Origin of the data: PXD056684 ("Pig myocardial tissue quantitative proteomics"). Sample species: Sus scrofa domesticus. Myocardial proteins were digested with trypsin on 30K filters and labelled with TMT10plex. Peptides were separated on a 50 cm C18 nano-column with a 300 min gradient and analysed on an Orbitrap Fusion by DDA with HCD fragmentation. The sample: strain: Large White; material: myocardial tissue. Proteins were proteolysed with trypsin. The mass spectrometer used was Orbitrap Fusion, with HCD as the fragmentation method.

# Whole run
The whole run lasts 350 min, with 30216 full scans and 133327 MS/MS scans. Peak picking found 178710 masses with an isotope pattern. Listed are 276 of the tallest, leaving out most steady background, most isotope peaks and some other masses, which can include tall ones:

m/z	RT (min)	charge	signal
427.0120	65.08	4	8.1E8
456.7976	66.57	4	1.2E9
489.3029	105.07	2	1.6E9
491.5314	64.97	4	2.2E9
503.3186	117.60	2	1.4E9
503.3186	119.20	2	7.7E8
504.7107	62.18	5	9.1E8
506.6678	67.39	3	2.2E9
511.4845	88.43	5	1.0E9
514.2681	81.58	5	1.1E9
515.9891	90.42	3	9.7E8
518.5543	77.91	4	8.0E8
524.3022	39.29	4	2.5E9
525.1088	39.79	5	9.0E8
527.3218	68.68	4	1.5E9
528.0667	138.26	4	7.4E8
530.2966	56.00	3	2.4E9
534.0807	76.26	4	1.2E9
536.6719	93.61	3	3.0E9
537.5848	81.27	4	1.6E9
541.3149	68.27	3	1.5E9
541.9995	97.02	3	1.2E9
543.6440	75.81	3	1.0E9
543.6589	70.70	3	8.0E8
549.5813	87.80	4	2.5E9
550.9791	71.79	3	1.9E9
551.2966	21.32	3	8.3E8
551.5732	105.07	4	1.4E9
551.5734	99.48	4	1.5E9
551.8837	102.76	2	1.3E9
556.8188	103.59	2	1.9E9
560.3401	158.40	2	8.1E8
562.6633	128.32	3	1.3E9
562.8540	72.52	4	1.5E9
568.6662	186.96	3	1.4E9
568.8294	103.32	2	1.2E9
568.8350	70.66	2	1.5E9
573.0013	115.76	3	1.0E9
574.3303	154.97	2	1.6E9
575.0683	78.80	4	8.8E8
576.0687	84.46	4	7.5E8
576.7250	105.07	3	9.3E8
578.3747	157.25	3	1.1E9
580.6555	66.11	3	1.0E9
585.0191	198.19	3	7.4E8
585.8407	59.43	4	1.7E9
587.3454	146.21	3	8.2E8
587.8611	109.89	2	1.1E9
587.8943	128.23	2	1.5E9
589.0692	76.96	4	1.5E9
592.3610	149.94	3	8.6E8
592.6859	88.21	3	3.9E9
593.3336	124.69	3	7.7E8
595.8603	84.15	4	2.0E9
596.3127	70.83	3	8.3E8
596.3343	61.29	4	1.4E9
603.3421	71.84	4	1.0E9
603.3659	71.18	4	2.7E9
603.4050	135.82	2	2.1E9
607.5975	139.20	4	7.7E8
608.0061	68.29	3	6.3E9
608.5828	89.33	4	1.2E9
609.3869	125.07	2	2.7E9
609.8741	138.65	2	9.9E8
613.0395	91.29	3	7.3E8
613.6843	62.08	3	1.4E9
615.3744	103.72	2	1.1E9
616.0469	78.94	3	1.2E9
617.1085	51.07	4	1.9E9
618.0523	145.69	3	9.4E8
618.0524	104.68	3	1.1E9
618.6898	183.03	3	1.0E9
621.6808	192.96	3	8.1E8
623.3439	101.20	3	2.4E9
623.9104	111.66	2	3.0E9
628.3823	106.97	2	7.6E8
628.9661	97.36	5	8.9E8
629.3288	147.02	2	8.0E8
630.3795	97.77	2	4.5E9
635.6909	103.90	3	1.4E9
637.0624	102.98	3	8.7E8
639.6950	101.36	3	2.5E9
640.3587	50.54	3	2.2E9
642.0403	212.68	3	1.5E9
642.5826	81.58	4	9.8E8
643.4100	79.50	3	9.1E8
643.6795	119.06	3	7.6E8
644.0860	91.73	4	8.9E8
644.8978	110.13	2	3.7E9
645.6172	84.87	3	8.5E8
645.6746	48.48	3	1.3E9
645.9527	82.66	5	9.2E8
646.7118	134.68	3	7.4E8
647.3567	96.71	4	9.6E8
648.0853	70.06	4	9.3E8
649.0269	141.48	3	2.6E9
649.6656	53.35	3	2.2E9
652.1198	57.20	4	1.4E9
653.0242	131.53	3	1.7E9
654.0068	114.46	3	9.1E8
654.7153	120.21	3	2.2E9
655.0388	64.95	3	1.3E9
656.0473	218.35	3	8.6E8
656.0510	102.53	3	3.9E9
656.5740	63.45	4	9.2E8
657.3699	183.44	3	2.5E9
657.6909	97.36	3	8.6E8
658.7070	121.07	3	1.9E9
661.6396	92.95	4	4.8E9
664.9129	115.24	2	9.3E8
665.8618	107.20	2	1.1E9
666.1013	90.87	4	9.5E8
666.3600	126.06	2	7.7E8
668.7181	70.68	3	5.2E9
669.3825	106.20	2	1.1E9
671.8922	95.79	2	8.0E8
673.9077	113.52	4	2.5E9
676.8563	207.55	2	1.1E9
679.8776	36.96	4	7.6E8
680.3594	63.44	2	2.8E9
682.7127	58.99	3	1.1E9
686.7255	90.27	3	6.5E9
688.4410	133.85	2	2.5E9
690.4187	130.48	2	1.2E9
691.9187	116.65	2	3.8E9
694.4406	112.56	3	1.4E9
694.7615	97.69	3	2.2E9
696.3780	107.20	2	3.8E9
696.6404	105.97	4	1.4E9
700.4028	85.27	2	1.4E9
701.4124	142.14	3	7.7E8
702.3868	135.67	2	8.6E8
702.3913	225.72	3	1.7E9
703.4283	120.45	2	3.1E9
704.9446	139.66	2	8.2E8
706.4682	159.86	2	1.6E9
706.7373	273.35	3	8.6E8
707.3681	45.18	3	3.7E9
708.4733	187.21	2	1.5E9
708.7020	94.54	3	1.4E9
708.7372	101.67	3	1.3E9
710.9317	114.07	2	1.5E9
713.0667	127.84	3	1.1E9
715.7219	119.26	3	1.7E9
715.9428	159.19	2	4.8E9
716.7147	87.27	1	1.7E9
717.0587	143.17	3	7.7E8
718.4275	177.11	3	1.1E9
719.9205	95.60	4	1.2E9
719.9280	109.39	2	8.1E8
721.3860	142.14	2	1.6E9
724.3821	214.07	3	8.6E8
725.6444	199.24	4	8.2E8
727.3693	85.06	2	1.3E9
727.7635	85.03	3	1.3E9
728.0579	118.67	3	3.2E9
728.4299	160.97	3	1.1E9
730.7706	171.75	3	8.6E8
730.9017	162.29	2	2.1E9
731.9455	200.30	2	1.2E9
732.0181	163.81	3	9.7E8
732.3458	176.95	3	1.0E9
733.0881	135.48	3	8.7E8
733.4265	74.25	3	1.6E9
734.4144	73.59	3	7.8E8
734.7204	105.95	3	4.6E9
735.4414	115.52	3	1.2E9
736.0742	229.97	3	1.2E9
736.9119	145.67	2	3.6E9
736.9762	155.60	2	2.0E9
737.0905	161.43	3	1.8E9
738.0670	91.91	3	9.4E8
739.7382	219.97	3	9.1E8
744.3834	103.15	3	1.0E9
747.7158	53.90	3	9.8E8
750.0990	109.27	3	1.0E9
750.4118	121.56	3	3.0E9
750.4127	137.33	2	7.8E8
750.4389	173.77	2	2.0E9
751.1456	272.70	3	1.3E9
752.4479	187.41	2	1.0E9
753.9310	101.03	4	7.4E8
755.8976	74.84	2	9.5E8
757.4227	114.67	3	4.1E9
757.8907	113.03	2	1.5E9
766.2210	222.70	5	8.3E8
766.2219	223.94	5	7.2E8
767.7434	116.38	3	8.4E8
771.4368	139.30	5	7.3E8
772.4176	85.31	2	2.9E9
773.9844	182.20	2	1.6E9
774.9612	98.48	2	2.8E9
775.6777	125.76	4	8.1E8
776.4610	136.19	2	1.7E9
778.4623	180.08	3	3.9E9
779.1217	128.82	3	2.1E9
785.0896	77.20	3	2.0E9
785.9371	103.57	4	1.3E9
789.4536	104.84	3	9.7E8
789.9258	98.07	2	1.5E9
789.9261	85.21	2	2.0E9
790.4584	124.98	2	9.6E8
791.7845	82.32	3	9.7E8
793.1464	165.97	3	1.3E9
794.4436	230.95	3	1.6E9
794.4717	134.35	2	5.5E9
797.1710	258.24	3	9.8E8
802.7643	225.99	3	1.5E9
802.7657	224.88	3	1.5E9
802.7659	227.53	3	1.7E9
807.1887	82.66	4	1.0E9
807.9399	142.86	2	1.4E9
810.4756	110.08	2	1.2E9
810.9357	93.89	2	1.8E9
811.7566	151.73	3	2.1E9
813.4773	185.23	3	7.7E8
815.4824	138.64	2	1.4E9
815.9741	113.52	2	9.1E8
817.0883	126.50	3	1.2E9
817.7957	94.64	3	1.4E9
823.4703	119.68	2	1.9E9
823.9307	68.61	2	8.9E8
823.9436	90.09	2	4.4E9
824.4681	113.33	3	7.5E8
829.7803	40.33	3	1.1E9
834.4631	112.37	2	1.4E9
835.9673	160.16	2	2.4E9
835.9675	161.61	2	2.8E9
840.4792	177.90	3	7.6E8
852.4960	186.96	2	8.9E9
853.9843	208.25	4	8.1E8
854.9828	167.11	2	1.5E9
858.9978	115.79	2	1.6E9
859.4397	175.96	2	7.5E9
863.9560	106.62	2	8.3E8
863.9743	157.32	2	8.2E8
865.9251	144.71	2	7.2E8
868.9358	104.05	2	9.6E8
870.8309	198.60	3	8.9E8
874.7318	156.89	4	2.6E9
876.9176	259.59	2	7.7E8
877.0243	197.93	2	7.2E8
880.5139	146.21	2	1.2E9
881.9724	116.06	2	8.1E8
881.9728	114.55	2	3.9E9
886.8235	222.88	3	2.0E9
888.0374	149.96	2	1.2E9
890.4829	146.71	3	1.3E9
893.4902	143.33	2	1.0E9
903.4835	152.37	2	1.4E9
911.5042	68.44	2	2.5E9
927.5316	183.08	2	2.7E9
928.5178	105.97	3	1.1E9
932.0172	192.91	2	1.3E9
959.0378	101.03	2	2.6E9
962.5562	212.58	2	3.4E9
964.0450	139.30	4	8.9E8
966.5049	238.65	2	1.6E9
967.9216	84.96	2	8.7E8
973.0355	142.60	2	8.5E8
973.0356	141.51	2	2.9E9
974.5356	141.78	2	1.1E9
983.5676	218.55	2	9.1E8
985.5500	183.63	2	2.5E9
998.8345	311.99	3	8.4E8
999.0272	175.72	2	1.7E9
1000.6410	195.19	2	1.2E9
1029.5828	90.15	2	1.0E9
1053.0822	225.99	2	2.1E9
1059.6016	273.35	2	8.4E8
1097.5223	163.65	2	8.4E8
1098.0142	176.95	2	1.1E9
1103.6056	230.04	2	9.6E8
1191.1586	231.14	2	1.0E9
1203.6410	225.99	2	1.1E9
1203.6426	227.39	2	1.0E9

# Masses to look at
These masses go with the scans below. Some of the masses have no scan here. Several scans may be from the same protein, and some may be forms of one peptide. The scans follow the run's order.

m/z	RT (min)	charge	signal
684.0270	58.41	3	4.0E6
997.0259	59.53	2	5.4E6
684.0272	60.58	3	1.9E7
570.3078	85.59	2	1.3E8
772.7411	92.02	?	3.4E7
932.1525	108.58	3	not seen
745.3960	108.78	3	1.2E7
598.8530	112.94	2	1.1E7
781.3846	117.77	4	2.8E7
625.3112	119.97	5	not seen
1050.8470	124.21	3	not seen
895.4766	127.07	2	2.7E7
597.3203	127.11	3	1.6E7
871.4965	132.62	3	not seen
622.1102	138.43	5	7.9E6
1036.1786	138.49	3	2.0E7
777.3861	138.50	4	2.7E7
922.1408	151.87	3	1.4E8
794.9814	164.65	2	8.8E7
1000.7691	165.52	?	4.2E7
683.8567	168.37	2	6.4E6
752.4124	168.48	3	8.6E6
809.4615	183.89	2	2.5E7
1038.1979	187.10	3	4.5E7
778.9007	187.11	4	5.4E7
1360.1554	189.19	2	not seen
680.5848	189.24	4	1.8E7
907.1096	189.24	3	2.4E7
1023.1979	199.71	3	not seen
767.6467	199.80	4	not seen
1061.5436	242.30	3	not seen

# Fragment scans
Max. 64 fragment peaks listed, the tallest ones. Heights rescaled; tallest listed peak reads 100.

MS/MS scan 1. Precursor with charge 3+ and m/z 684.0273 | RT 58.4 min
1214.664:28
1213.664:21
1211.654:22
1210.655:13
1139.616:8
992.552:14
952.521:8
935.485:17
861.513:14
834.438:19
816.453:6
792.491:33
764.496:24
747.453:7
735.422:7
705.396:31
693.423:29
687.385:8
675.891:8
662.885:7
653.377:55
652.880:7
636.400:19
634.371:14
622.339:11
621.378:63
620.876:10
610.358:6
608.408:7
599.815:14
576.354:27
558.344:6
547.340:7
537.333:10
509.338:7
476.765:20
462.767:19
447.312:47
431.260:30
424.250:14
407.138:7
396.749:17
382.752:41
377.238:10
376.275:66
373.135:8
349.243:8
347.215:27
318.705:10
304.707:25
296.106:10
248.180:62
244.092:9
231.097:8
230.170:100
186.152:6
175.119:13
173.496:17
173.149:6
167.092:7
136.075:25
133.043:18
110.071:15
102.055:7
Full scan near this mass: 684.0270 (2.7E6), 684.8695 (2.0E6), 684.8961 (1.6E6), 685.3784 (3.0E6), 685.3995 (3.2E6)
Proposed sequence: [TMT6plex]-H[Carbamidomethyl]LVGVC[Carbamidomethyl]YTEEEAK[TMT6plex]
Assignment confidence: 90%
Alternative assignments: none in contention
Protein: Cytochrome c1, heme protein, mitochondrial (CYC1, A0A287AZF9)
Assigned peaks: 102.055 immonium E, 110.071 immonium H, 133.043 immonium C(cam), 136.075 immonium Y, 230.170 cleaved tag, 318.705 b3 2+, 347.215 b4 2+, 376.275 y1, 396.749 b5 2+, 424.250 b1, 447.312 y2, 476.765 b6 2+, 509.338 a2, 537.333 b2, 558.344 y3-H2O, 576.354 y3, 599.815 b8-H2O 2+, 608.408 a3, 636.400 b3, 687.385 y4-H2O, 693.423 b4, 705.396 y4, 764.496 a5, 792.491 b5, 834.438 y5, 935.485 y6, 952.521 b6

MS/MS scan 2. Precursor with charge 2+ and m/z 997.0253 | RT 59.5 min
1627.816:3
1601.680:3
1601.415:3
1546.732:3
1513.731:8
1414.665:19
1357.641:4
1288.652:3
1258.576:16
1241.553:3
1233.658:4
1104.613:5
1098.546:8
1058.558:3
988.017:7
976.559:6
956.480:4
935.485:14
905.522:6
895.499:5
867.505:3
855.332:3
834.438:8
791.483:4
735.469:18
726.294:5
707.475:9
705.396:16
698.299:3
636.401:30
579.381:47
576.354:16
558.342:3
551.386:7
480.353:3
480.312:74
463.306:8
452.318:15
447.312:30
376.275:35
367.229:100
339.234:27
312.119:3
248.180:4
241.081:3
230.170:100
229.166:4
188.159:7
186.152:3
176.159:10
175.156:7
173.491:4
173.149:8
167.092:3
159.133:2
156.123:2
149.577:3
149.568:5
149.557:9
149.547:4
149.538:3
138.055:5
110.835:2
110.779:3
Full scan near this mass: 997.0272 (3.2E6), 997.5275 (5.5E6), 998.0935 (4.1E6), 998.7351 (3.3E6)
Against scan 1, the neutral mass is about 57.02 Da lighter. Shared peaks include that scan's y1, y2, y3, y4, y5 and y6. Moved by the same mass: that scan's b1 to 367.229, b2 to 480.312, b3 to 579.381, b4 to 636.401, b5 to 735.469.
Proposed sequence: [TMT6plex]-HLVGVC[Carbamidomethyl]YTEEEAK[TMT6plex]
Assignment confidence: 99%
Alternative assignments: none in contention
Protein: Cytochrome c1, heme protein, mitochondrial (CYC1, A0A287AZF9)
Assigned peaks: 230.170 cleaved tag, 339.234 a1, 367.229 b1, 376.275 y1, 447.312 y2, 452.318 a2, 480.312 b2, 551.386 a3, 558.342 y3-H2O, 576.354 y3, 579.381 b3, 636.401 b4, 705.396 y4, 707.475 a5, 735.469 b5, 834.438 y5, 867.505 a6, 895.499 b6, 935.485 y6, 988.017 precursor-H2O 2+, 1058.558 b7, 1098.546 y7, 1241.553 y8-NH3, 1258.576 y8, 1288.652 b9, 1357.641 y9, 1414.665 y10, 1513.731 y11, 1546.732 b11

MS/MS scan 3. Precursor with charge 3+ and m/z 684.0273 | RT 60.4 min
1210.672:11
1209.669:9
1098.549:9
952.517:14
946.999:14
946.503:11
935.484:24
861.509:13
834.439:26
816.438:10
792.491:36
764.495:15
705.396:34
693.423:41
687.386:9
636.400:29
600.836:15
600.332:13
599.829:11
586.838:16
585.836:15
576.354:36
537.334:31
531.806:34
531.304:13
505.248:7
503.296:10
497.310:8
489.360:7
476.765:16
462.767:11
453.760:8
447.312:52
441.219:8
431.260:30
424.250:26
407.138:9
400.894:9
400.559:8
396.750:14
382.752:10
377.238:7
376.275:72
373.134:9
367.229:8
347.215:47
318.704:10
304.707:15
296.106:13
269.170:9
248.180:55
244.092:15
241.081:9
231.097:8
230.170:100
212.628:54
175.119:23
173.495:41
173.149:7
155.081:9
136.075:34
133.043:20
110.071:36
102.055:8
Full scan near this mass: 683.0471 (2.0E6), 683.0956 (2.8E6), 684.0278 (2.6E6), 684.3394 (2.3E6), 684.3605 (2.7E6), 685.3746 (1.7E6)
Same precursor as scan 1, but 2 min later. Recurring here: scan 1's b6, b6 2+, y1, y2, y3, y4, y5 and y6.
Proposed sequence: [TMT6plex]-H[Carbamidomethyl]LVGVC[Carbamidomethyl]YTEEEAK[TMT6plex]
Assignment confidence: 90%
Alternative assignments: none in contention
Protein: Cytochrome c1, heme protein, mitochondrial (CYC1, A0A287AZF9)
Assigned peaks: 102.055 immonium E, 110.071 immonium H, 133.043 immonium C(cam), 136.075 immonium Y, 212.628 b1 2+, 230.170 cleaved tag, 231.097 internal TE, 269.170 b2 2+, 318.704 b3 2+, 347.215 b4 2+, 376.275 y1, 396.750 b5 2+, 424.250 b1, 447.312 y2, 476.765 b6 2+, 505.248 y11 3+, 537.334 b2, 576.354 y3, 636.400 b3, 687.386 y4-H2O, 693.423 b4, 705.396 y4, 764.495 a5, 792.491 b5, 834.439 y5, 935.484 y6, 952.517 b6, 1098.549 y7

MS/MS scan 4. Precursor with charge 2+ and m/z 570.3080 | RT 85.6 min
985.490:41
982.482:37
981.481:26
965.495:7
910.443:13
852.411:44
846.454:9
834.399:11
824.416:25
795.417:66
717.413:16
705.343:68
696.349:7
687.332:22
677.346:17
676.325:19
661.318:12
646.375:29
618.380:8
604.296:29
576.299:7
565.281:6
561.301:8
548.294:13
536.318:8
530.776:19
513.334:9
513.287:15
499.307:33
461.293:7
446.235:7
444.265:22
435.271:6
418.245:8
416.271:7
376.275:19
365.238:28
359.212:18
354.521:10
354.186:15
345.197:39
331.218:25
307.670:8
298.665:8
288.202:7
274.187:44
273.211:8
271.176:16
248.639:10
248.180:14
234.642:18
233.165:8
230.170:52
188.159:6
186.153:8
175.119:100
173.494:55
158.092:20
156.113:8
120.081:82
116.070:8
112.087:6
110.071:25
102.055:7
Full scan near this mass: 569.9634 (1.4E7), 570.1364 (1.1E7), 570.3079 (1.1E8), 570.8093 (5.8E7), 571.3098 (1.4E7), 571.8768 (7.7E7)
Proposed sequence: [TMT6plex]-DVC[Carbamidomethyl]TFLR
Assignment confidence: 99%
Alternative assignments: none in contention
Protein: Cytochrome c1, heme protein, mitochondrial (CYC1, A0A287AZF9)
Assigned peaks: 112.087 immonium R-NH3, 120.081 immonium F, 158.092 y1-NH3, 175.119 y1, 230.170 cleaved tag, 271.176 y2-NH3, 288.202 y2, 345.197 b1, 416.271 a2, 418.245 y3-NH3, 435.271 y3, 444.265 b2, 536.318 y4, 561.301 precursor-H2O 2+, 576.299 a3, 604.296 b3, 677.346 a4, 687.332 b4-H2O, 696.349 y5, 705.343 b4, 795.417 y6, 824.416 a5, 834.399 b5-H2O, 852.411 b5, 965.495 b6
Probable second peptide in the scan: [TMT6plex]-TPAFAESVTEGDVR/3 at m/z 569.96, with 274.187 y2, 446.235 y4, 499.307 b3, 646.375 b4, 676.325 y6, 717.413 b5, 846.454 b6

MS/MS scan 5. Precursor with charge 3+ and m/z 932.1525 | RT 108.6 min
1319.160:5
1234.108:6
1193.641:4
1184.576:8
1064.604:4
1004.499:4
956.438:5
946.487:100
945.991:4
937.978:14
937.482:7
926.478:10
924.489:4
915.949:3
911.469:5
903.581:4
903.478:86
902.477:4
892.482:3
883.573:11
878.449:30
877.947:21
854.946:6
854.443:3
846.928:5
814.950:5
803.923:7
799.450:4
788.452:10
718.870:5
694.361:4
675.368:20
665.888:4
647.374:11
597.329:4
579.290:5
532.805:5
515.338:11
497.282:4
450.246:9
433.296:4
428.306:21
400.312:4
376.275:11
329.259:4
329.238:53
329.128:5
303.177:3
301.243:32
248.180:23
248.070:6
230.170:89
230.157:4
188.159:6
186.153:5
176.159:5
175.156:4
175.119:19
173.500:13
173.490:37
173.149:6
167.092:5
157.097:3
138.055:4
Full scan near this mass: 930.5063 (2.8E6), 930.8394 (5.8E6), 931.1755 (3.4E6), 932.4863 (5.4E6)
Proposed sequence: [TMT6plex]-VVSC[Carbamidomethyl]IDPSTGLNEEQK[TMT6plex]EFQR
Assignment confidence: 99%
Alternative assignments: none in contention
Protein: Isobutyryl-CoA dehydrogenase, mitochondrial (ACAD8, A0A8D1AWR9)
Assigned peaks: 175.119 y1, 230.170 cleaved tag, 248.070 internal SC[Carbamidomethyl], 301.243 a1, 303.177 y2, 329.238 b1, 400.312 a2, 428.306 b2, 450.246 y3, 515.338 b3, 532.805 y6 2+, 579.290 y4, 597.329 y7 2+, 647.374 a4, 675.368 b4, 718.870 y9 2+, 788.452 b5, 803.923 y11 2+, 854.443 y12 2+, 854.946 y12 2+ iso1, 903.478 b6, 926.478 precursor-NH3 3+, 937.482 y14-H2O 2+, 937.978 y14-NH3 2+, 946.487 y14 2+, 1064.604 y6, 1193.641 y7

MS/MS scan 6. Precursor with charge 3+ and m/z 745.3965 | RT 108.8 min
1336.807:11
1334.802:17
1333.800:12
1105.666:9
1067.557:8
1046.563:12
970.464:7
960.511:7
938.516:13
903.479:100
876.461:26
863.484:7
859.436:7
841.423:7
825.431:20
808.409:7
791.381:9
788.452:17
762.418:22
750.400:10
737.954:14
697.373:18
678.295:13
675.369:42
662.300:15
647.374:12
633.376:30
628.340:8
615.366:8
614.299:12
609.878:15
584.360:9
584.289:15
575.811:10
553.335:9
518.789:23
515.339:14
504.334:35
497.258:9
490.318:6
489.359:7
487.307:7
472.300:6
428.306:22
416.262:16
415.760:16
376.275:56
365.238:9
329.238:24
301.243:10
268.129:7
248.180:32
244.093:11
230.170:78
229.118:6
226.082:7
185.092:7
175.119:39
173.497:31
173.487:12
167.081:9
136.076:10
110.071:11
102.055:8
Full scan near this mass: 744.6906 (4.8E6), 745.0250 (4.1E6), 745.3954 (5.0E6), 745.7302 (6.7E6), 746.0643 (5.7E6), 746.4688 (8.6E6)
Compared with scan 5, this peptide measures about 560.27 Da lighter. The peaks in common include that scan's b1, b2, b3, b4, b5 and b6. Shifted by that mass: that scan's y6 to 504.334 (y2 here), y7 to 633.376 (y3 here).
Proposed sequence: [TMT6plex]-VVSC[Carbamidomethyl]IDPSTGLNEEQK[TMT6plex]
Assignment confidence: 99%
Alternative assignments: none in contention
Protein: Isobutyryl-CoA dehydrogenase, mitochondrial (ACAD8, A0A8D1AWR9)
Assigned peaks: 102.055 immonium E, 230.170 cleaved tag, 301.243 a1, 329.238 b1, 376.275 y1, 428.306 b2, 487.307 y2-NH3, 504.334 y2, 515.339 b3, 615.366 y3-H2O, 633.376 y3, 647.374 a4, 675.369 b4, 762.418 y4, 788.452 b5, 859.436 y5-NH3, 876.461 y5, 903.479 b6, 1046.563 y7

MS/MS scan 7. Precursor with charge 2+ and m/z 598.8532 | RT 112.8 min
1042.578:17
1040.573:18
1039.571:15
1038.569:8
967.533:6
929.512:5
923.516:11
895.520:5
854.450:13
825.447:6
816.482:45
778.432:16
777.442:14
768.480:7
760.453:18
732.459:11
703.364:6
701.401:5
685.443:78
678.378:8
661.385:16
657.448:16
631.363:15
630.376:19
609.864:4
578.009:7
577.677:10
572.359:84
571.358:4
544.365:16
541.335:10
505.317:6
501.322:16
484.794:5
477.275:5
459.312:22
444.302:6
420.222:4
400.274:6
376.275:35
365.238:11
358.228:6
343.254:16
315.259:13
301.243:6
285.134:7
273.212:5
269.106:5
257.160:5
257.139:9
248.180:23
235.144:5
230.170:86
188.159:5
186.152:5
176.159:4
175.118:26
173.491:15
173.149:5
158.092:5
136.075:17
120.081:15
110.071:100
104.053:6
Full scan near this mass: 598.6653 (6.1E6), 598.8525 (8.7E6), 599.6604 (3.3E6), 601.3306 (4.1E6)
Proposed sequence: [TMT6plex]-LGFGGVYVR
Assignment confidence: 99%
Alternative assignments: none in contention
Protein: Isobutyryl-CoA dehydrogenase, mitochondrial (ACAD8, A0A8D1AWR9)
Assigned peaks: 120.081 immonium F, 136.075 immonium Y, 158.092 y1-NH3, 175.118 y1, 230.170 cleaved tag, 257.160 y2-NH3, 315.259 a1, 343.254 b1, 400.274 b2, 420.222 y3-NH3, 661.385 b5, 732.459 a6, 760.453 b6, 854.450 y8, 895.520 a7, 923.516 b7
Probable second peptide in the scan: [TMT6plex]-LTGAIMHFGNM[Oxidation]K[TMT6plex]/3 at m/z 598.67, with 376.275 y1, 444.302 b2, 501.322 b3, 572.359 b4, 685.443 b5, 816.482 b6

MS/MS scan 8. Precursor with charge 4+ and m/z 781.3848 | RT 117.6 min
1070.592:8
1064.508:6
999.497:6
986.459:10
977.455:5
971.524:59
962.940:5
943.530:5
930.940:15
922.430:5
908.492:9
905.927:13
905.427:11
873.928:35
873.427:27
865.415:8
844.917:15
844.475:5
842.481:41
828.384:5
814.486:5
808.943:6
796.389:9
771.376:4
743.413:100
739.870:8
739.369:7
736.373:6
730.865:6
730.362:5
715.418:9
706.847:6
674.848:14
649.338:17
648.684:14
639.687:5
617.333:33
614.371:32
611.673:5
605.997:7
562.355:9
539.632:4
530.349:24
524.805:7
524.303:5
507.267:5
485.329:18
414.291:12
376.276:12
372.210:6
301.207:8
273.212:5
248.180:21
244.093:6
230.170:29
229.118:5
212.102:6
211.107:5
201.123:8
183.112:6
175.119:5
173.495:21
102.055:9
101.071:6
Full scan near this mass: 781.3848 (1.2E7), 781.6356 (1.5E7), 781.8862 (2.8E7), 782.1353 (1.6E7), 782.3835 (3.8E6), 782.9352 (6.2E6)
Proposed sequence: [TMT6plex]-ALAEEVEVQDGPNEDGEMFM[Oxidation]RPGK[TMT6plex]
Assignment confidence: 55%
Alternative assignments: [TMT6plex]-ALAEEVEVQDGPNEDGEM[Oxidation]FMRPGK[TMT6plex], probability 45%
Too few site-determining ions to place the modification firmly.
Protein: Cytochrome c1, heme protein, mitochondrial (CYC1, A0A287AZF9)
Assigned peaks, taking the likeliest candidate: 101.071 immonium Q, 102.055 immonium E, 201.123 internal EV-CO, 211.107 internal EV-H2O, 212.102 internal PN, 229.118 internal EV, 230.170 cleaved tag, 244.093 internal QD, 273.212 a1, 301.207 b1, 376.276 y1, 414.291 b2, 485.329 b3, 530.349 y3, 614.371 b4, 617.333 y9-CH4SO 2+, 649.338 y9 2+, 674.848 y10-CH4SO 2+, 706.847 y10 2+, 715.418 a5, 743.413 b5, 796.389 y12-CH4SO 2+, 814.486 a6, 828.384 y12 2+, 842.481 b6, 873.427 y14-CH4SO 2+, 873.928 y14-CH4SO 2+ iso1, 905.427 y14 2+, 905.927 y14 2+ iso1, 930.940 y15-CH4SO 2+, 943.530 a7, 962.940 y15 2+, 971.524 b7, 1070.592 b8

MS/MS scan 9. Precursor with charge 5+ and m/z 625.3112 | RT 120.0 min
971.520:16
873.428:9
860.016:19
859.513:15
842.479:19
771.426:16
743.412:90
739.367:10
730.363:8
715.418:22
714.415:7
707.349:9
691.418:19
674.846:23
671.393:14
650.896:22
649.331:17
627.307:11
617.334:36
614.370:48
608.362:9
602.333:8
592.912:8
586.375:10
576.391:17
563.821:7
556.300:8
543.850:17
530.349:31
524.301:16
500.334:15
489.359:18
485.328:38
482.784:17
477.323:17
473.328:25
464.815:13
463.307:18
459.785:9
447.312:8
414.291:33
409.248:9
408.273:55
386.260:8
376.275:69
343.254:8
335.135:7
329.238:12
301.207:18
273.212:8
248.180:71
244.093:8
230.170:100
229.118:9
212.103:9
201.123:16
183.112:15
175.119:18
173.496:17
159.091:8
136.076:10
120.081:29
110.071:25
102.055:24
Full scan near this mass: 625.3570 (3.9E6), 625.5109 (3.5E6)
Proposed sequence: [TMT6plex]-ALAEEVEVQDGPNEDGEM[Oxidation]FMRPGK[TMT6plex]
Assignment confidence: 90%
Alternative assignments: [TMT6plex]-ALAEEVEVQDGPNEDGEMFM[Oxidation]RPGK[TMT6plex], probability 5%
Too few site-determining ions to place the modification firmly.
Protein: Cytochrome c1, heme protein, mitochondrial (CYC1, A0A287AZF9)
Assigned peaks, taking the likeliest candidate: 102.055 immonium E, 120.081 immonium F, 230.170 cleaved tag, 273.212 a1, 301.207 b1, 376.275 y1, 409.248 y5 2+, 414.291 b2, 482.784 y6 2+, 485.328 b3, 524.301 y7-CH4SO 2+, 530.349 y3, 556.300 y7 2+, 586.375 a4, 614.370 b4, 617.334 y9-CH4SO 2+, 649.331 y9 2+, 715.418 a5, 743.412 b5, 842.479 b6, 971.520 b7

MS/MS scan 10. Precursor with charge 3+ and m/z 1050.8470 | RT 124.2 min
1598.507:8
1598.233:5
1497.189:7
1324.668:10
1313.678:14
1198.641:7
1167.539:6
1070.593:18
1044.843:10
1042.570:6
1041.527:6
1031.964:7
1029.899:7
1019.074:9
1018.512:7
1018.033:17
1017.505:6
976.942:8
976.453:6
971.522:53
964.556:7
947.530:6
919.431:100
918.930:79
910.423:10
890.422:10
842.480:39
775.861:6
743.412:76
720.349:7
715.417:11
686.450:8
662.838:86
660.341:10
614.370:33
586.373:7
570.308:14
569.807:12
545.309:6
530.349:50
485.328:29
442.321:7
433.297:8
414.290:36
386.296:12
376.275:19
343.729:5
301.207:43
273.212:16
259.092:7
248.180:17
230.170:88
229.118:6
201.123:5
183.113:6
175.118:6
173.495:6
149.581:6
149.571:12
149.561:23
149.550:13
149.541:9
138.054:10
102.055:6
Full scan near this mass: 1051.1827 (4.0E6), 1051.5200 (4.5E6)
Proposed sequence: [TMT6plex]-ALAEEVEVQDGPNE[Carboxy]DGEMFMRPGK[TMT6plex]
Assignment confidence: 40%
Alternative assignments: [TMT6plex]-ALAEEVEVQDGPNEDGE[Carboxy]MFMRPGK[TMT6plex], probability 40%
Too few site-determining ions to place the modification firmly.
Protein: Cytochrome c1, heme protein, mitochondrial (CYC1, A0A287AZF9)
Assigned peaks, taking the likeliest candidate: 102.055 immonium E, 201.123 internal EV-CO, 229.118 internal EV, 230.170 cleaved tag, 259.092 internal EE, 273.212 a1, 301.207 b1, 343.729 y4 2+, 376.275 y1, 386.296 a2, 414.290 b2, 433.297 y2, 485.328 b3, 530.349 y3, 586.373 a4, 614.370 b4, 686.450 y4, 715.417 a5, 743.412 b5, 842.480 b6, 910.423 y14-H2O 2+, 919.431 y14 2+, 947.530 y6-NH3, 964.556 y6, 971.522 b7, 976.942 y15 2+, 1031.964 y16-H2O 2+, 1044.843 precursor-H2O 3+, 1070.593 b8, 1198.641 b9, 1313.678 b10

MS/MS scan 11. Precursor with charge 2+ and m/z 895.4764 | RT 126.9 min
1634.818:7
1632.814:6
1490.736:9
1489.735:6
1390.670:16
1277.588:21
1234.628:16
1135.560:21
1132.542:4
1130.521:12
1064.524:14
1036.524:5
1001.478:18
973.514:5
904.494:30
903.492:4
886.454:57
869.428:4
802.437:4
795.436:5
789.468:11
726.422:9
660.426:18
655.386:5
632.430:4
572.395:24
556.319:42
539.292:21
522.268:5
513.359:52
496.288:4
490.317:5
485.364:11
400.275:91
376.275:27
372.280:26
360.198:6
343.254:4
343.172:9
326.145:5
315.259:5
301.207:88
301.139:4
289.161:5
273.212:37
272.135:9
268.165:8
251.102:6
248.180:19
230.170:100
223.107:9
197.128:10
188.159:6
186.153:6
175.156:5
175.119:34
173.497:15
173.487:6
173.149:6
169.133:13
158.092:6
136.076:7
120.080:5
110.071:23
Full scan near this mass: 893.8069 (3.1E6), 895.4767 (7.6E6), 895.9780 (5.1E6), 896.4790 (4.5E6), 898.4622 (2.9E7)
Proposed sequence: [TMT6plex]-AVIFEDC[Carbamidomethyl]AVPVANR
Assignment confidence: 99%
Alternative assignments: none in contention
Protein: Isobutyryl-CoA dehydrogenase, mitochondrial (ACAD8, A0A8D1AWR9)
Assigned peaks: 120.080 immonium F, 158.092 y1-NH3, 169.133 internal VP-CO, 175.119 y1, 197.128 internal VP, 230.170 cleaved tag, 268.165 internal AVP, 272.135 y2-NH3, 273.212 a1, 289.161 y2, 301.207 b1, 343.172 y3-NH3, 360.198 y3, 372.280 a2, 400.275 b2, 485.364 a3, 513.359 b3, 539.292 y5-NH3, 556.319 y5, 632.430 a4, 655.386 y6, 660.426 b4, 726.422 y7, 789.468 b5, 869.428 y8-NH3, 886.454 y8, 904.494 b6, 1001.478 y9, 1036.524 a7, 1064.524 b7, 1130.521 y10, 1135.560 b8, 1234.628 b9, 1277.588 y11, 1390.670 y12, 1489.735 y13, 1490.736 y13 iso1

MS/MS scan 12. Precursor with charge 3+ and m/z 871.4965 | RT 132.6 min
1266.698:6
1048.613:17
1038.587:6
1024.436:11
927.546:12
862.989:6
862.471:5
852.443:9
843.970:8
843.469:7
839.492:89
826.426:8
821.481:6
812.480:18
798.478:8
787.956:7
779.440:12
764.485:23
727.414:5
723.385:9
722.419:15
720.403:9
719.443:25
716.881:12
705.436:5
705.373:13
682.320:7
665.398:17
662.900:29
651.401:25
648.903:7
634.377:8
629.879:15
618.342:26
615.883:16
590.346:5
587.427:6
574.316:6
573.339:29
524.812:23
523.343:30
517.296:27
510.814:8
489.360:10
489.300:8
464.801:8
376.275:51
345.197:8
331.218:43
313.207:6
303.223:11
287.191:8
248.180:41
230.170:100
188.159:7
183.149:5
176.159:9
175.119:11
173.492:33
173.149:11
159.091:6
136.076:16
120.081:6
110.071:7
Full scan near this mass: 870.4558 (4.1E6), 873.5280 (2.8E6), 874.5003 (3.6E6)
Proposed sequence: [TMT6plex]-K[TMT6plex]QFGEPLANNQYLQFK[TMT6plex]
Assignment confidence: 99%
Alternative assignments: none in contention
Protein: Isobutyryl-CoA dehydrogenase, mitochondrial (ACAD8, A0A8D1AWR9)
Assigned peaks: 120.081 immonium F, 136.076 immonium Y, 230.170 cleaved tag, 376.275 y1, 523.343 y2, 524.812 b5 2+, 573.339 b6 2+, 587.427 b1, 629.879 b7 2+, 634.377 y3-NH3, 651.401 y3, 665.398 b8 2+, 722.419 b9 2+, 764.485 y4, 779.440 b10 2+, 843.469 b11 2+, 843.970 b11 2+ iso1, 927.546 y5, 1038.587 y6-NH3, 1048.613 b5

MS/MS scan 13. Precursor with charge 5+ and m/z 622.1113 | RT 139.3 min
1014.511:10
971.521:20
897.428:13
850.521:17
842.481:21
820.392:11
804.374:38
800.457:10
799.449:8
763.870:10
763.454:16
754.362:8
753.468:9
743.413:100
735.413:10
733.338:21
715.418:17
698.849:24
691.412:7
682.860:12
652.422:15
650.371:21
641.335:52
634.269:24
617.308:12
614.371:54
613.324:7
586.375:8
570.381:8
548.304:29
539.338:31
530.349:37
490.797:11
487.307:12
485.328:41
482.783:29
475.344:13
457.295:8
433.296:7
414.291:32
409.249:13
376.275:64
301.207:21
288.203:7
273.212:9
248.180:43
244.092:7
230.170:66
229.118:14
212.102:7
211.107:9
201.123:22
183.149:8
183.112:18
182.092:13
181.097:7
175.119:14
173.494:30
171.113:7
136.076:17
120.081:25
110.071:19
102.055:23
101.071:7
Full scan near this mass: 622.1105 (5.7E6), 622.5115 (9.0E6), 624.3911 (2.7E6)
Against scan 9, this peptide measures about 16.00 Da lighter. Shared peaks include scan 9's b4, b5, b6, b7, y1, y3, y5 2+ and y6 2+. Moved by the same mass, divided by the ion's charge: scan 9's y7 2+ to 548.304, y9 2+ to 641.335.
Proposed sequence: [TMT6plex]-ALAEEVEVQDGPNEDGEMFMRPGK[TMT6plex]
Assignment confidence: 99%
Alternative assignments: none in contention
Protein: Cytochrome c1, heme protein, mitochondrial (CYC1, A0A287AZF9)
Assigned peaks: 101.071 immonium Q, 102.055 immonium E, 120.081 immonium F, 201.123 internal EV-CO, 211.107 internal EV-H2O, 212.102 internal PN, 229.118 internal EV, 230.170 cleaved tag, 244.092 internal QD, 273.212 a1, 301.207 b1, 376.275 y1, 409.249 y5 2+, 414.291 b2, 433.296 y2, 482.783 y6 2+, 485.328 b3, 530.349 y3, 548.304 y7 2+, 586.375 a4, 614.371 b4, 641.335 y9 2+, 698.849 y10 2+, 715.418 a5, 743.413 b5, 754.362 y11-H2O 2+, 800.457 y5-NH3, 820.392 y12 2+, 842.481 b6, 897.428 y14 2+, 971.521 b7

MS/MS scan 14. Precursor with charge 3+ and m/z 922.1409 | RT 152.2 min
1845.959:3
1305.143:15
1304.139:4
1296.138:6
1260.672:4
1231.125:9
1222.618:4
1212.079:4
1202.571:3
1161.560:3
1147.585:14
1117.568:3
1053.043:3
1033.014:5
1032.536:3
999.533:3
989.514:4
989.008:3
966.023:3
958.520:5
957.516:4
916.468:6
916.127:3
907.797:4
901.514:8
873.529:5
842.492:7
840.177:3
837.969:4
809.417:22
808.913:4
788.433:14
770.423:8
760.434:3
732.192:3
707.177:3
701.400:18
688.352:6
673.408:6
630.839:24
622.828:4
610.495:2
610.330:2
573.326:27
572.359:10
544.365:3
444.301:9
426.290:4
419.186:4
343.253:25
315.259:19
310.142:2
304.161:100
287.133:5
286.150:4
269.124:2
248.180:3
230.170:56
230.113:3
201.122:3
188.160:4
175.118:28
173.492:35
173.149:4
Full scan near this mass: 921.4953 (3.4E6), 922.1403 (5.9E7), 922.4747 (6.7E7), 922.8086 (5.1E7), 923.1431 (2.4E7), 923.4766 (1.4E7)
Proposed sequence: unknown

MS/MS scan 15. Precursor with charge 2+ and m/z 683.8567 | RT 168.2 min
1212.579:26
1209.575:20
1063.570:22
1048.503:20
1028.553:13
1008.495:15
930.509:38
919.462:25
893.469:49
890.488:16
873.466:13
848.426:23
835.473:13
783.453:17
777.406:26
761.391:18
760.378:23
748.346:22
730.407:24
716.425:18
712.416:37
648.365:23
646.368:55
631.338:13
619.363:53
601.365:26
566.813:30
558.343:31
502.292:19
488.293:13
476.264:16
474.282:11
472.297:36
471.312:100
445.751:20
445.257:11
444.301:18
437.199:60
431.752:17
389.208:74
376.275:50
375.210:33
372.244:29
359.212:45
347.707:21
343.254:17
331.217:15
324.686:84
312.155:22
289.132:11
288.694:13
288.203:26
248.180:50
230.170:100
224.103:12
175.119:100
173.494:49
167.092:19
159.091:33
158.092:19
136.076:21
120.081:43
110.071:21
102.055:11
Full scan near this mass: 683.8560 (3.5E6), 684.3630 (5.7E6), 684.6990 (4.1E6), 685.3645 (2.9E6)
Proposed sequence: [TMT6plex]-ELFPVDMMR
Assignment confidence: 99%
Alternative assignments: none in contention
Protein: Isobutyryl-CoA dehydrogenase, mitochondrial (ACAD8, A0A8D1AWR9)
Assigned peaks: 102.055 immonium E, 120.081 immonium F, 158.092 y1-NH3, 175.119 y1, 230.170 cleaved tag, 289.132 y2-NH3, 312.155 internal PVD, 331.217 a1, 359.212 b1, 437.199 y3, 444.301 a2, 472.297 b2, 619.363 b3, 748.346 y6, 930.509 b6, 1008.495 y8
Probable second peptide in the scan: [TMT6plex]-RFDEILEASDGIMVAR/3 at m/z 684.36, with 476.264 y4, 646.368 y6, 648.365 b3, 761.391 y7, 777.406 b4, 848.426 y8, 890.488 b5, 919.462 y9, 1048.503 y10

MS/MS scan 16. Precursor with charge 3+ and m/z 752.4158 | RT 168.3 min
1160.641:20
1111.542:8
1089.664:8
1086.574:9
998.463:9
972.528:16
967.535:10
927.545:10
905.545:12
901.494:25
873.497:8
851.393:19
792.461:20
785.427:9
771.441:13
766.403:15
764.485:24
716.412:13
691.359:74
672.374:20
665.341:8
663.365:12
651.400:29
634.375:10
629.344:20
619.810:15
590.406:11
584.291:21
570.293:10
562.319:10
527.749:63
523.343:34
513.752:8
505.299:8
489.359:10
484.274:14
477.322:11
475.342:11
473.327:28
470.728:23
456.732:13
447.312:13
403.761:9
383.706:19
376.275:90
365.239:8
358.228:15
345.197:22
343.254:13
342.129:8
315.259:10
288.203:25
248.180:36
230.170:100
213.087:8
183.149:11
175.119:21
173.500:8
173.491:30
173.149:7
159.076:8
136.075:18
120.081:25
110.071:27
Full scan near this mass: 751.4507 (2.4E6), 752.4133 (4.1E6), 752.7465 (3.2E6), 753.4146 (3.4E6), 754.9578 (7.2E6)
Relative to scan 12, this peptide measures about 357.24 Da lighter. Recurring here: scan 12's y1, y2, y3, y4 and y5. Shifted by that mass: scan 12's b5 to 691.359 (b4 here).
Proposed sequence: [TMT6plex]-QFGEPLANNQYLQFK[TMT6plex]
Assignment confidence: 99%
Alternative assignments: none in contention
Protein: Isobutyryl-CoA dehydrogenase, mitochondrial (ACAD8, A0A8D1AWR9)
Assigned peaks: 120.081 immonium F, 136.075 immonium Y, 230.170 cleaved tag, 358.228 b1, 376.275 y1, 505.299 b2, 523.343 y2, 562.319 b3, 634.375 y3-NH3, 651.400 y3, 663.365 a4, 691.359 b4, 764.485 y4, 873.497 a6, 901.494 b6, 927.545 y5, 972.528 b7, 1086.574 b8

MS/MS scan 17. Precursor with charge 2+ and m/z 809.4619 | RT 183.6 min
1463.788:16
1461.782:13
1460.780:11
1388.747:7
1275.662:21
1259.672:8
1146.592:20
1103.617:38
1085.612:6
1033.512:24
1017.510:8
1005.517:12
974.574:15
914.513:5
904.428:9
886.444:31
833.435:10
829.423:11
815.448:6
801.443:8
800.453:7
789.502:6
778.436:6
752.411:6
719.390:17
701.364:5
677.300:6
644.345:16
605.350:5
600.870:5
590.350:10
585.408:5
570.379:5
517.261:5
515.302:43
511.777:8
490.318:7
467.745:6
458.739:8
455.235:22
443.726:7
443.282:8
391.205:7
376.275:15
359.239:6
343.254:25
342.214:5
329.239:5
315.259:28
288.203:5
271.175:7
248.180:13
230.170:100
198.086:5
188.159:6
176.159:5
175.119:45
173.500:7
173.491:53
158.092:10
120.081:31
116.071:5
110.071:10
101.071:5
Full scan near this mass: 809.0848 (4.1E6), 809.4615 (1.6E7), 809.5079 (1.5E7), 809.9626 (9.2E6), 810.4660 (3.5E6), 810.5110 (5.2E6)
Proposed sequence: [TMT6plex]-IGDEGQGFLIALR
Assignment confidence: 99%
Alternative assignments: none in contention
Protein: Isobutyryl-CoA dehydrogenase, mitochondrial (ACAD8, A0A8D1AWR9)
Assigned peaks: 101.071 immonium Q, 120.081 immonium F, 158.092 y1-NH3, 175.119 y1, 230.170 cleaved tag, 271.175 y2-NH3, 288.203 y2, 315.259 a1, 342.214 y3-NH3, 343.254 b1, 359.239 y3, 515.302 b3, 585.408 y5, 644.345 b4, 701.364 b5, 789.502 y7, 800.453 precursor-H2O 2+, 829.423 b6, 886.444 b7, 974.574 y9, 1005.517 a8, 1033.512 b8, 1085.612 y10-H2O, 1103.617 y10, 1146.592 b9, 1259.672 b10, 1275.662 y12

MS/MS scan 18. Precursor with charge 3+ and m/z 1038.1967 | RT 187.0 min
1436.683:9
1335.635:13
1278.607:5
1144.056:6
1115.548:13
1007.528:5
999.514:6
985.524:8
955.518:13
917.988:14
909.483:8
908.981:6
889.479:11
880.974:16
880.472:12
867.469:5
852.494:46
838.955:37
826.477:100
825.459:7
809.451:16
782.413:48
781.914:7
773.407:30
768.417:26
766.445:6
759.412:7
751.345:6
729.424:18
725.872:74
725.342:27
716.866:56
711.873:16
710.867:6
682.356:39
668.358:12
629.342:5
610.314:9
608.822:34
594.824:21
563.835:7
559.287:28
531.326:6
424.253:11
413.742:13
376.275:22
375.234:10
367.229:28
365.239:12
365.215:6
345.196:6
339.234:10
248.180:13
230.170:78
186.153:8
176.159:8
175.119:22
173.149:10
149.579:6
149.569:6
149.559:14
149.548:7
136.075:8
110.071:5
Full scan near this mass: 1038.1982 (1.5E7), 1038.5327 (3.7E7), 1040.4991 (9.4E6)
Proposed sequence: [TMT6plex]-ARHGGEDYVFSLLTGYC[Carbamidomethyl]EPPTGVSLR at M+2
Assignment confidence: 90%
Alternative assignments: none in contention
Protein: Cytochrome c1, heme protein, mitochondrial (CYC1, A0A287AZF9)
Assigned peaks: 110.071 immonium H, 136.075 immonium Y, 175.119 y1, 230.170 cleaved tag, 365.215 y7 2+, 375.234 y3, 413.742 y8 2+, 531.326 y5, 729.424 y7, 809.451 y8-NH3, 826.477 y8, 955.518 y9, 1115.548 b8, 1278.607 y11, 1335.635 y12, 1436.683 y13

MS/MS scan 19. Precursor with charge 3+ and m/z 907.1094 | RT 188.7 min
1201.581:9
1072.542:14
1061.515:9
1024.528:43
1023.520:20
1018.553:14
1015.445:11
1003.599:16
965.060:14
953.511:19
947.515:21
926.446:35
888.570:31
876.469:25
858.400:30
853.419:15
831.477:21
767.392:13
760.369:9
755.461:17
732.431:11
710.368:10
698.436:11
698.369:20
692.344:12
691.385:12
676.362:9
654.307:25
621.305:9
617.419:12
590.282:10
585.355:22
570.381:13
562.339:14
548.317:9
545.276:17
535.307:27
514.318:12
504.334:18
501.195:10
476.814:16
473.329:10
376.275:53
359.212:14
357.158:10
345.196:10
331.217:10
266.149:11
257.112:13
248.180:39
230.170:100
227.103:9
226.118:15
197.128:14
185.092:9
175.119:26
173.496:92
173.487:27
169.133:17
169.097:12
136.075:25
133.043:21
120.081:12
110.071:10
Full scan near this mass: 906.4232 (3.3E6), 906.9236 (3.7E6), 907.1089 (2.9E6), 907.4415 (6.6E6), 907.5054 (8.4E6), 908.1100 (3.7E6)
Proposed sequence: [TMT6plex]-FASYC[Carbamidomethyl]LTEPGSGSDAASLLTSAER
Assignment confidence: 90%
Alternative assignments: none in contention
Protein: Isobutyryl-CoA dehydrogenase, mitochondrial (ACAD8, A0A8D1AWR9)
Assigned peaks: 120.081 immonium F, 133.043 immonium C(cam), 136.075 immonium Y, 175.119 y1, 230.170 cleaved tag, 501.195 internal PGSGSD, 535.307 b3, 676.362 y6, 698.369 b4, 858.400 b5, 876.469 y8, 947.515 y9, 1018.553 y10, 1072.542 b7, 1201.581 b8

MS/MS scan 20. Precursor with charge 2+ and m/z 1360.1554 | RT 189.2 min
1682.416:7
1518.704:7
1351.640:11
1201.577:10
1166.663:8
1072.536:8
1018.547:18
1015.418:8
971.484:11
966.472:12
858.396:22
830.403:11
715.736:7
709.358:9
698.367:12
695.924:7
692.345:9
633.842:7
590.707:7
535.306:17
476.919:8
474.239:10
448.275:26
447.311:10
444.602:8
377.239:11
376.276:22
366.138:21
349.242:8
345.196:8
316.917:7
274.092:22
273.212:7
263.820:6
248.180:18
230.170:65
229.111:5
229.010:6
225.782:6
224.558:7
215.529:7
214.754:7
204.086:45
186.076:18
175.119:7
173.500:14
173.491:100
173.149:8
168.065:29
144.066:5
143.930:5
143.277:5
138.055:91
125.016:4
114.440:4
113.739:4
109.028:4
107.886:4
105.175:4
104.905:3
Same neutral mass as scan 19, at another charge and at about the same time. Shared peaks include scan 19's b3, b4, b5, b7, b8, y1 and y10.
Proposed sequence: [TMT6plex]-FASYC[Carbamidomethyl]LTEPGSGSDAASLLTSAER
Assignment confidence: 90%
Alternative assignments: none in contention
Protein: Isobutyryl-CoA dehydrogenase, mitochondrial (ACAD8, A0A8D1AWR9)
Assigned peaks: 175.119 y1, 230.170 cleaved tag, 349.242 a1, 377.239 b1, 448.275 b2, 535.306 b3, 698.367 b4, 830.403 a5, 858.396 b5, 971.484 b6, 1018.547 y10, 1072.536 b7, 1201.577 b8, 1351.640 precursor-NH3 2+

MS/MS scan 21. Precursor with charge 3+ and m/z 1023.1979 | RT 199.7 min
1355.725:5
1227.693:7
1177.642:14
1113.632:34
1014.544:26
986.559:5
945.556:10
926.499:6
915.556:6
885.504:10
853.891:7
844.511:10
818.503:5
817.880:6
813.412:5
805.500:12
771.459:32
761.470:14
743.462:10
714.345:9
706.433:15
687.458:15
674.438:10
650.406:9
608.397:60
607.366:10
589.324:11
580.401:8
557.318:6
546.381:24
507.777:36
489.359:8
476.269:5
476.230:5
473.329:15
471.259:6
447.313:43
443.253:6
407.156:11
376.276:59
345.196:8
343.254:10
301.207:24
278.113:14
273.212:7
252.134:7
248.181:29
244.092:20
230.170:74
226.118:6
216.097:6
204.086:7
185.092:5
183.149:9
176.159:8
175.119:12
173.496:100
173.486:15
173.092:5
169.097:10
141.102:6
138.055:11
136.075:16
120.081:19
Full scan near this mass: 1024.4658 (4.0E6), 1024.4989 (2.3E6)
Proposed sequence: [TMT6plex]-APPIYNEVLEFDDGTPATM[Oxidation]SQVAK[TMT6plex]
Assignment confidence: 85%
Alternative assignments: [TMT6plex]-APPIYNEVLEFDDGTP[Oxidation]ATMSQVAK[TMT6plex], probability 10%
Too few site-determining ions to place the modification firmly.
Protein: Cytochrome c1, heme protein, mitochondrial (CYC1, A0A287AZF9)
Assigned peaks, taking the likeliest candidate: 120.081 immonium F, 136.075 immonium Y, 141.102 internal PA-CO, 169.097 internal PA, 173.092 internal AT, 216.097 internal SQ, 230.170 cleaved tag, 244.092 internal NE, 273.212 a1, 278.113 internal YN, 301.207 b1, 376.276 y1, 407.156 internal YNE, 447.313 y2, 471.259 internal PPIY, 546.381 y3, 580.401 a4, 589.324 y9 2+, 608.397 b4, 674.438 y4, 714.345 internal PPIYNE, 743.462 y5-H2O, 761.470 y5, 771.459 b5, 844.511 y6-CH4SO, 885.504 b6, 945.556 y7-CH4SO, 1014.544 b7, 1177.642 y9

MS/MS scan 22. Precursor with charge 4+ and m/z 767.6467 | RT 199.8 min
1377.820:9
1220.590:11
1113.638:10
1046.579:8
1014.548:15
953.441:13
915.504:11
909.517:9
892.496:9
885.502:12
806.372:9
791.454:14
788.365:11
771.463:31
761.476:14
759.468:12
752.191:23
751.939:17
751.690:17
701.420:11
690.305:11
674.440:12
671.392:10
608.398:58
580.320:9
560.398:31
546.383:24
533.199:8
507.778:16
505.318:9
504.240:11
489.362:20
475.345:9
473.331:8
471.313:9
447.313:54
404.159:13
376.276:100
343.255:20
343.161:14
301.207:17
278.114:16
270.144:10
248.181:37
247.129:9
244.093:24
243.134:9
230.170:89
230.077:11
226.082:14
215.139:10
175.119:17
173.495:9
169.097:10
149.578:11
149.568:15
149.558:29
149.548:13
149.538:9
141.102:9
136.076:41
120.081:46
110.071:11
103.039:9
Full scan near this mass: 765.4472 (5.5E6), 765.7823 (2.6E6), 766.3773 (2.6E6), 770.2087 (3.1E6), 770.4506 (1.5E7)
The same neutral mass as scan 21, at another charge and at about the same time. The peaks in common include scan 21's b5, b6, b7, y1, y2, y3, y4 and y5.
Proposed sequence: [TMT6plex]-APPIYNEVLEFDDGTPATM[Oxidation]SQVAK[TMT6plex]
Assignment confidence: 80%
Alternative assignments: [TMT6plex]-APPIYNEVLEFDDGTP[Oxidation]ATMSQVAK[TMT6plex], probability 10%
Too few site-determining ions to place the modification firmly.
Protein: Cytochrome c1, heme protein, mitochondrial (CYC1, A0A287AZF9)
Assigned peaks, taking the likeliest candidate: 120.081 immonium F, 136.076 immonium Y, 230.170 cleaved tag, 270.144 internal TPA, 301.207 b1, 343.161 internal NEV, 376.276 y1, 447.313 y2, 546.383 y3, 580.320 y9-H2O 2+, 608.398 b4, 674.440 y4, 761.476 y5, 771.463 b5, 885.502 b6, 1014.548 b7

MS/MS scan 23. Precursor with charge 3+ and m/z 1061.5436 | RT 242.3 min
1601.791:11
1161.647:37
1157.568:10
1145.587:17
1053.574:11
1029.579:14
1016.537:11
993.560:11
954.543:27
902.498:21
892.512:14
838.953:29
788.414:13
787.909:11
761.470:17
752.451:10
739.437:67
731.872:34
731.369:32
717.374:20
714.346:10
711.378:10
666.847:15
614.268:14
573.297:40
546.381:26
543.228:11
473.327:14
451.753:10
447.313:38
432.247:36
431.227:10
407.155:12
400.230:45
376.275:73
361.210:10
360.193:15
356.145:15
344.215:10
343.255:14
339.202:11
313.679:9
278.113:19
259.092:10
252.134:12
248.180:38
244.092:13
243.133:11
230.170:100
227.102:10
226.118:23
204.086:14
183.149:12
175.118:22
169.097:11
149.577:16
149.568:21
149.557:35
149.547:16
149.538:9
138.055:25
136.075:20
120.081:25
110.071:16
Against scan 21, the neutral mass is about 115.04 Da heavier. Recurring here: scan 21's y1, y2, y3 and y5.
Proposed sequence: [TMT6plex]-MAPPIYNEVLEFDDGTPATMSQVAK[TMT6plex]
Assignment confidence: 99%
Alternative assignments: none in contention
Protein: Cytochrome c1, heme protein, mitochondrial (CYC1, A0A287AZF9)
Assigned peaks: 120.081 immonium F, 136.075 immonium Y, 230.170 cleaved tag, 361.210 b1, 376.275 y1, 407.155 internal YNE, 432.247 b2, 447.313 y2, 546.381 y3, 714.346 internal PPIYNE, 739.437 b5, 761.470 y5, 892.512 y6, 902.498 b6, 993.560 y7, 1016.537 b7, 1145.587 b8, 1161.647 y9

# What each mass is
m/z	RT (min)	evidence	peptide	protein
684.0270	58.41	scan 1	[TMT6plex]-H[Carbamidomethyl]LVGVC[Carbamidomethyl]YTEEEAK[TMT6plex]	CYC1
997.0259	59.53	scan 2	[TMT6plex]-HLVGVC[Carbamidomethyl]YTEEEAK[TMT6plex]	CYC1
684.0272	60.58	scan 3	[TMT6plex]-H[Carbamidomethyl]LVGVC[Carbamidomethyl]YTEEEAK[TMT6plex]	CYC1
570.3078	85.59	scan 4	[TMT6plex]-DVC[Carbamidomethyl]TFLR	CYC1
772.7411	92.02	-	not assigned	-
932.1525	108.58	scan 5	[TMT6plex]-VVSC[Carbamidomethyl]IDPSTGLNEEQK[TMT6plex]EFQR	ACAD8
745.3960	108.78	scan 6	[TMT6plex]-VVSC[Carbamidomethyl]IDPSTGLNEEQK[TMT6plex]	ACAD8
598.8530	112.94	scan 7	[TMT6plex]-LGFGGVYVR	ACAD8
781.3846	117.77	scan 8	[TMT6plex]-ALAEEVEVQDGPNEDGEMFM[Oxidation]RPGK[TMT6plex] (site uncertain)	CYC1
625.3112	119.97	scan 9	[TMT6plex]-ALAEEVEVQDGPNEDGEM[Oxidation]FMRPGK[TMT6plex] (site uncertain)	CYC1
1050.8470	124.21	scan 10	[TMT6plex]-ALAEEVEVQDGPNE[Carboxy]DGEMFMRPGK[TMT6plex] (site uncertain)	CYC1
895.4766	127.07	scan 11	[TMT6plex]-AVIFEDC[Carbamidomethyl]AVPVANR	ACAD8
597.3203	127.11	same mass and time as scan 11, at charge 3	[TMT6plex]-AVIFEDC[Carbamidomethyl]AVPVANR	ACAD8
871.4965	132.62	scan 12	[TMT6plex]-K[TMT6plex]QFGEPLANNQYLQFK[TMT6plex]	ACAD8
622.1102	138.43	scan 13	[TMT6plex]-ALAEEVEVQDGPNEDGEMFMRPGK[TMT6plex]	CYC1
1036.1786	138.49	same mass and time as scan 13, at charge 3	[TMT6plex]-ALAEEVEVQDGPNEDGEMFMRPGK[TMT6plex]	CYC1
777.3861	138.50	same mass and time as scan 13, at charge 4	[TMT6plex]-ALAEEVEVQDGPNEDGEMFMRPGK[TMT6plex]	CYC1
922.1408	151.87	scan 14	not assigned	-
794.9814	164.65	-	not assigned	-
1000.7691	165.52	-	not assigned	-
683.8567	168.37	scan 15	[TMT6plex]-ELFPVDMMR	ACAD8
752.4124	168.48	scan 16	[TMT6plex]-QFGEPLANNQYLQFK[TMT6plex]	ACAD8
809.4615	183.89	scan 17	[TMT6plex]-IGDEGQGFLIALR	ACAD8
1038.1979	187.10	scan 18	[TMT6plex]-ARHGGEDYVFSLLTGYC[Carbamidomethyl]EPPTGVSLR at M+2	CYC1
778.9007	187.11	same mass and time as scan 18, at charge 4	[TMT6plex]-ARHGGEDYVFSLLTGYC[Carbamidomethyl]EPPTGVSLR at M+2	CYC1
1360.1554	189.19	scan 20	[TMT6plex]-FASYC[Carbamidomethyl]LTEPGSGSDAASLLTSAER	ACAD8
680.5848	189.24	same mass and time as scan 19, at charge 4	[TMT6plex]-FASYC[Carbamidomethyl]LTEPGSGSDAASLLTSAER	ACAD8
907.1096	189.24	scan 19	[TMT6plex]-FASYC[Carbamidomethyl]LTEPGSGSDAASLLTSAER	ACAD8
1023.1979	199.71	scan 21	[TMT6plex]-APPIYNEVLEFDDGTPATM[Oxidation]SQVAK[TMT6plex] (site uncertain)	CYC1
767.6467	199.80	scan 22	[TMT6plex]-APPIYNEVLEFDDGTPATM[Oxidation]SQVAK[TMT6plex] (site uncertain)	CYC1
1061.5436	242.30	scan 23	[TMT6plex]-MAPPIYNEVLEFDDGTPATMSQVAK[TMT6plex]	CYC1

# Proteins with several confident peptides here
- Scans 1, 2, 3, 4, 8, 9, 10, 13, 18, 21, 22 and 23: 6 peptides of Cytochrome c1, heme protein, mitochondrial (CYC1, A0A287AZF9). These scans cover residues 135-171, 204-229 and 245-276 of its 326 residues.
- Scans 5, 6, 7, 11, 12, 15, 16, 17, 19 and 20: 9 peptides of Isobutyryl-CoA dehydrogenase, mitochondrial (ACAD8, A0A8D1AWR9). These scans cover residues 31-50, 71-79, 84-92, 155-178, 245-271 and 303-318 of its 500 residues.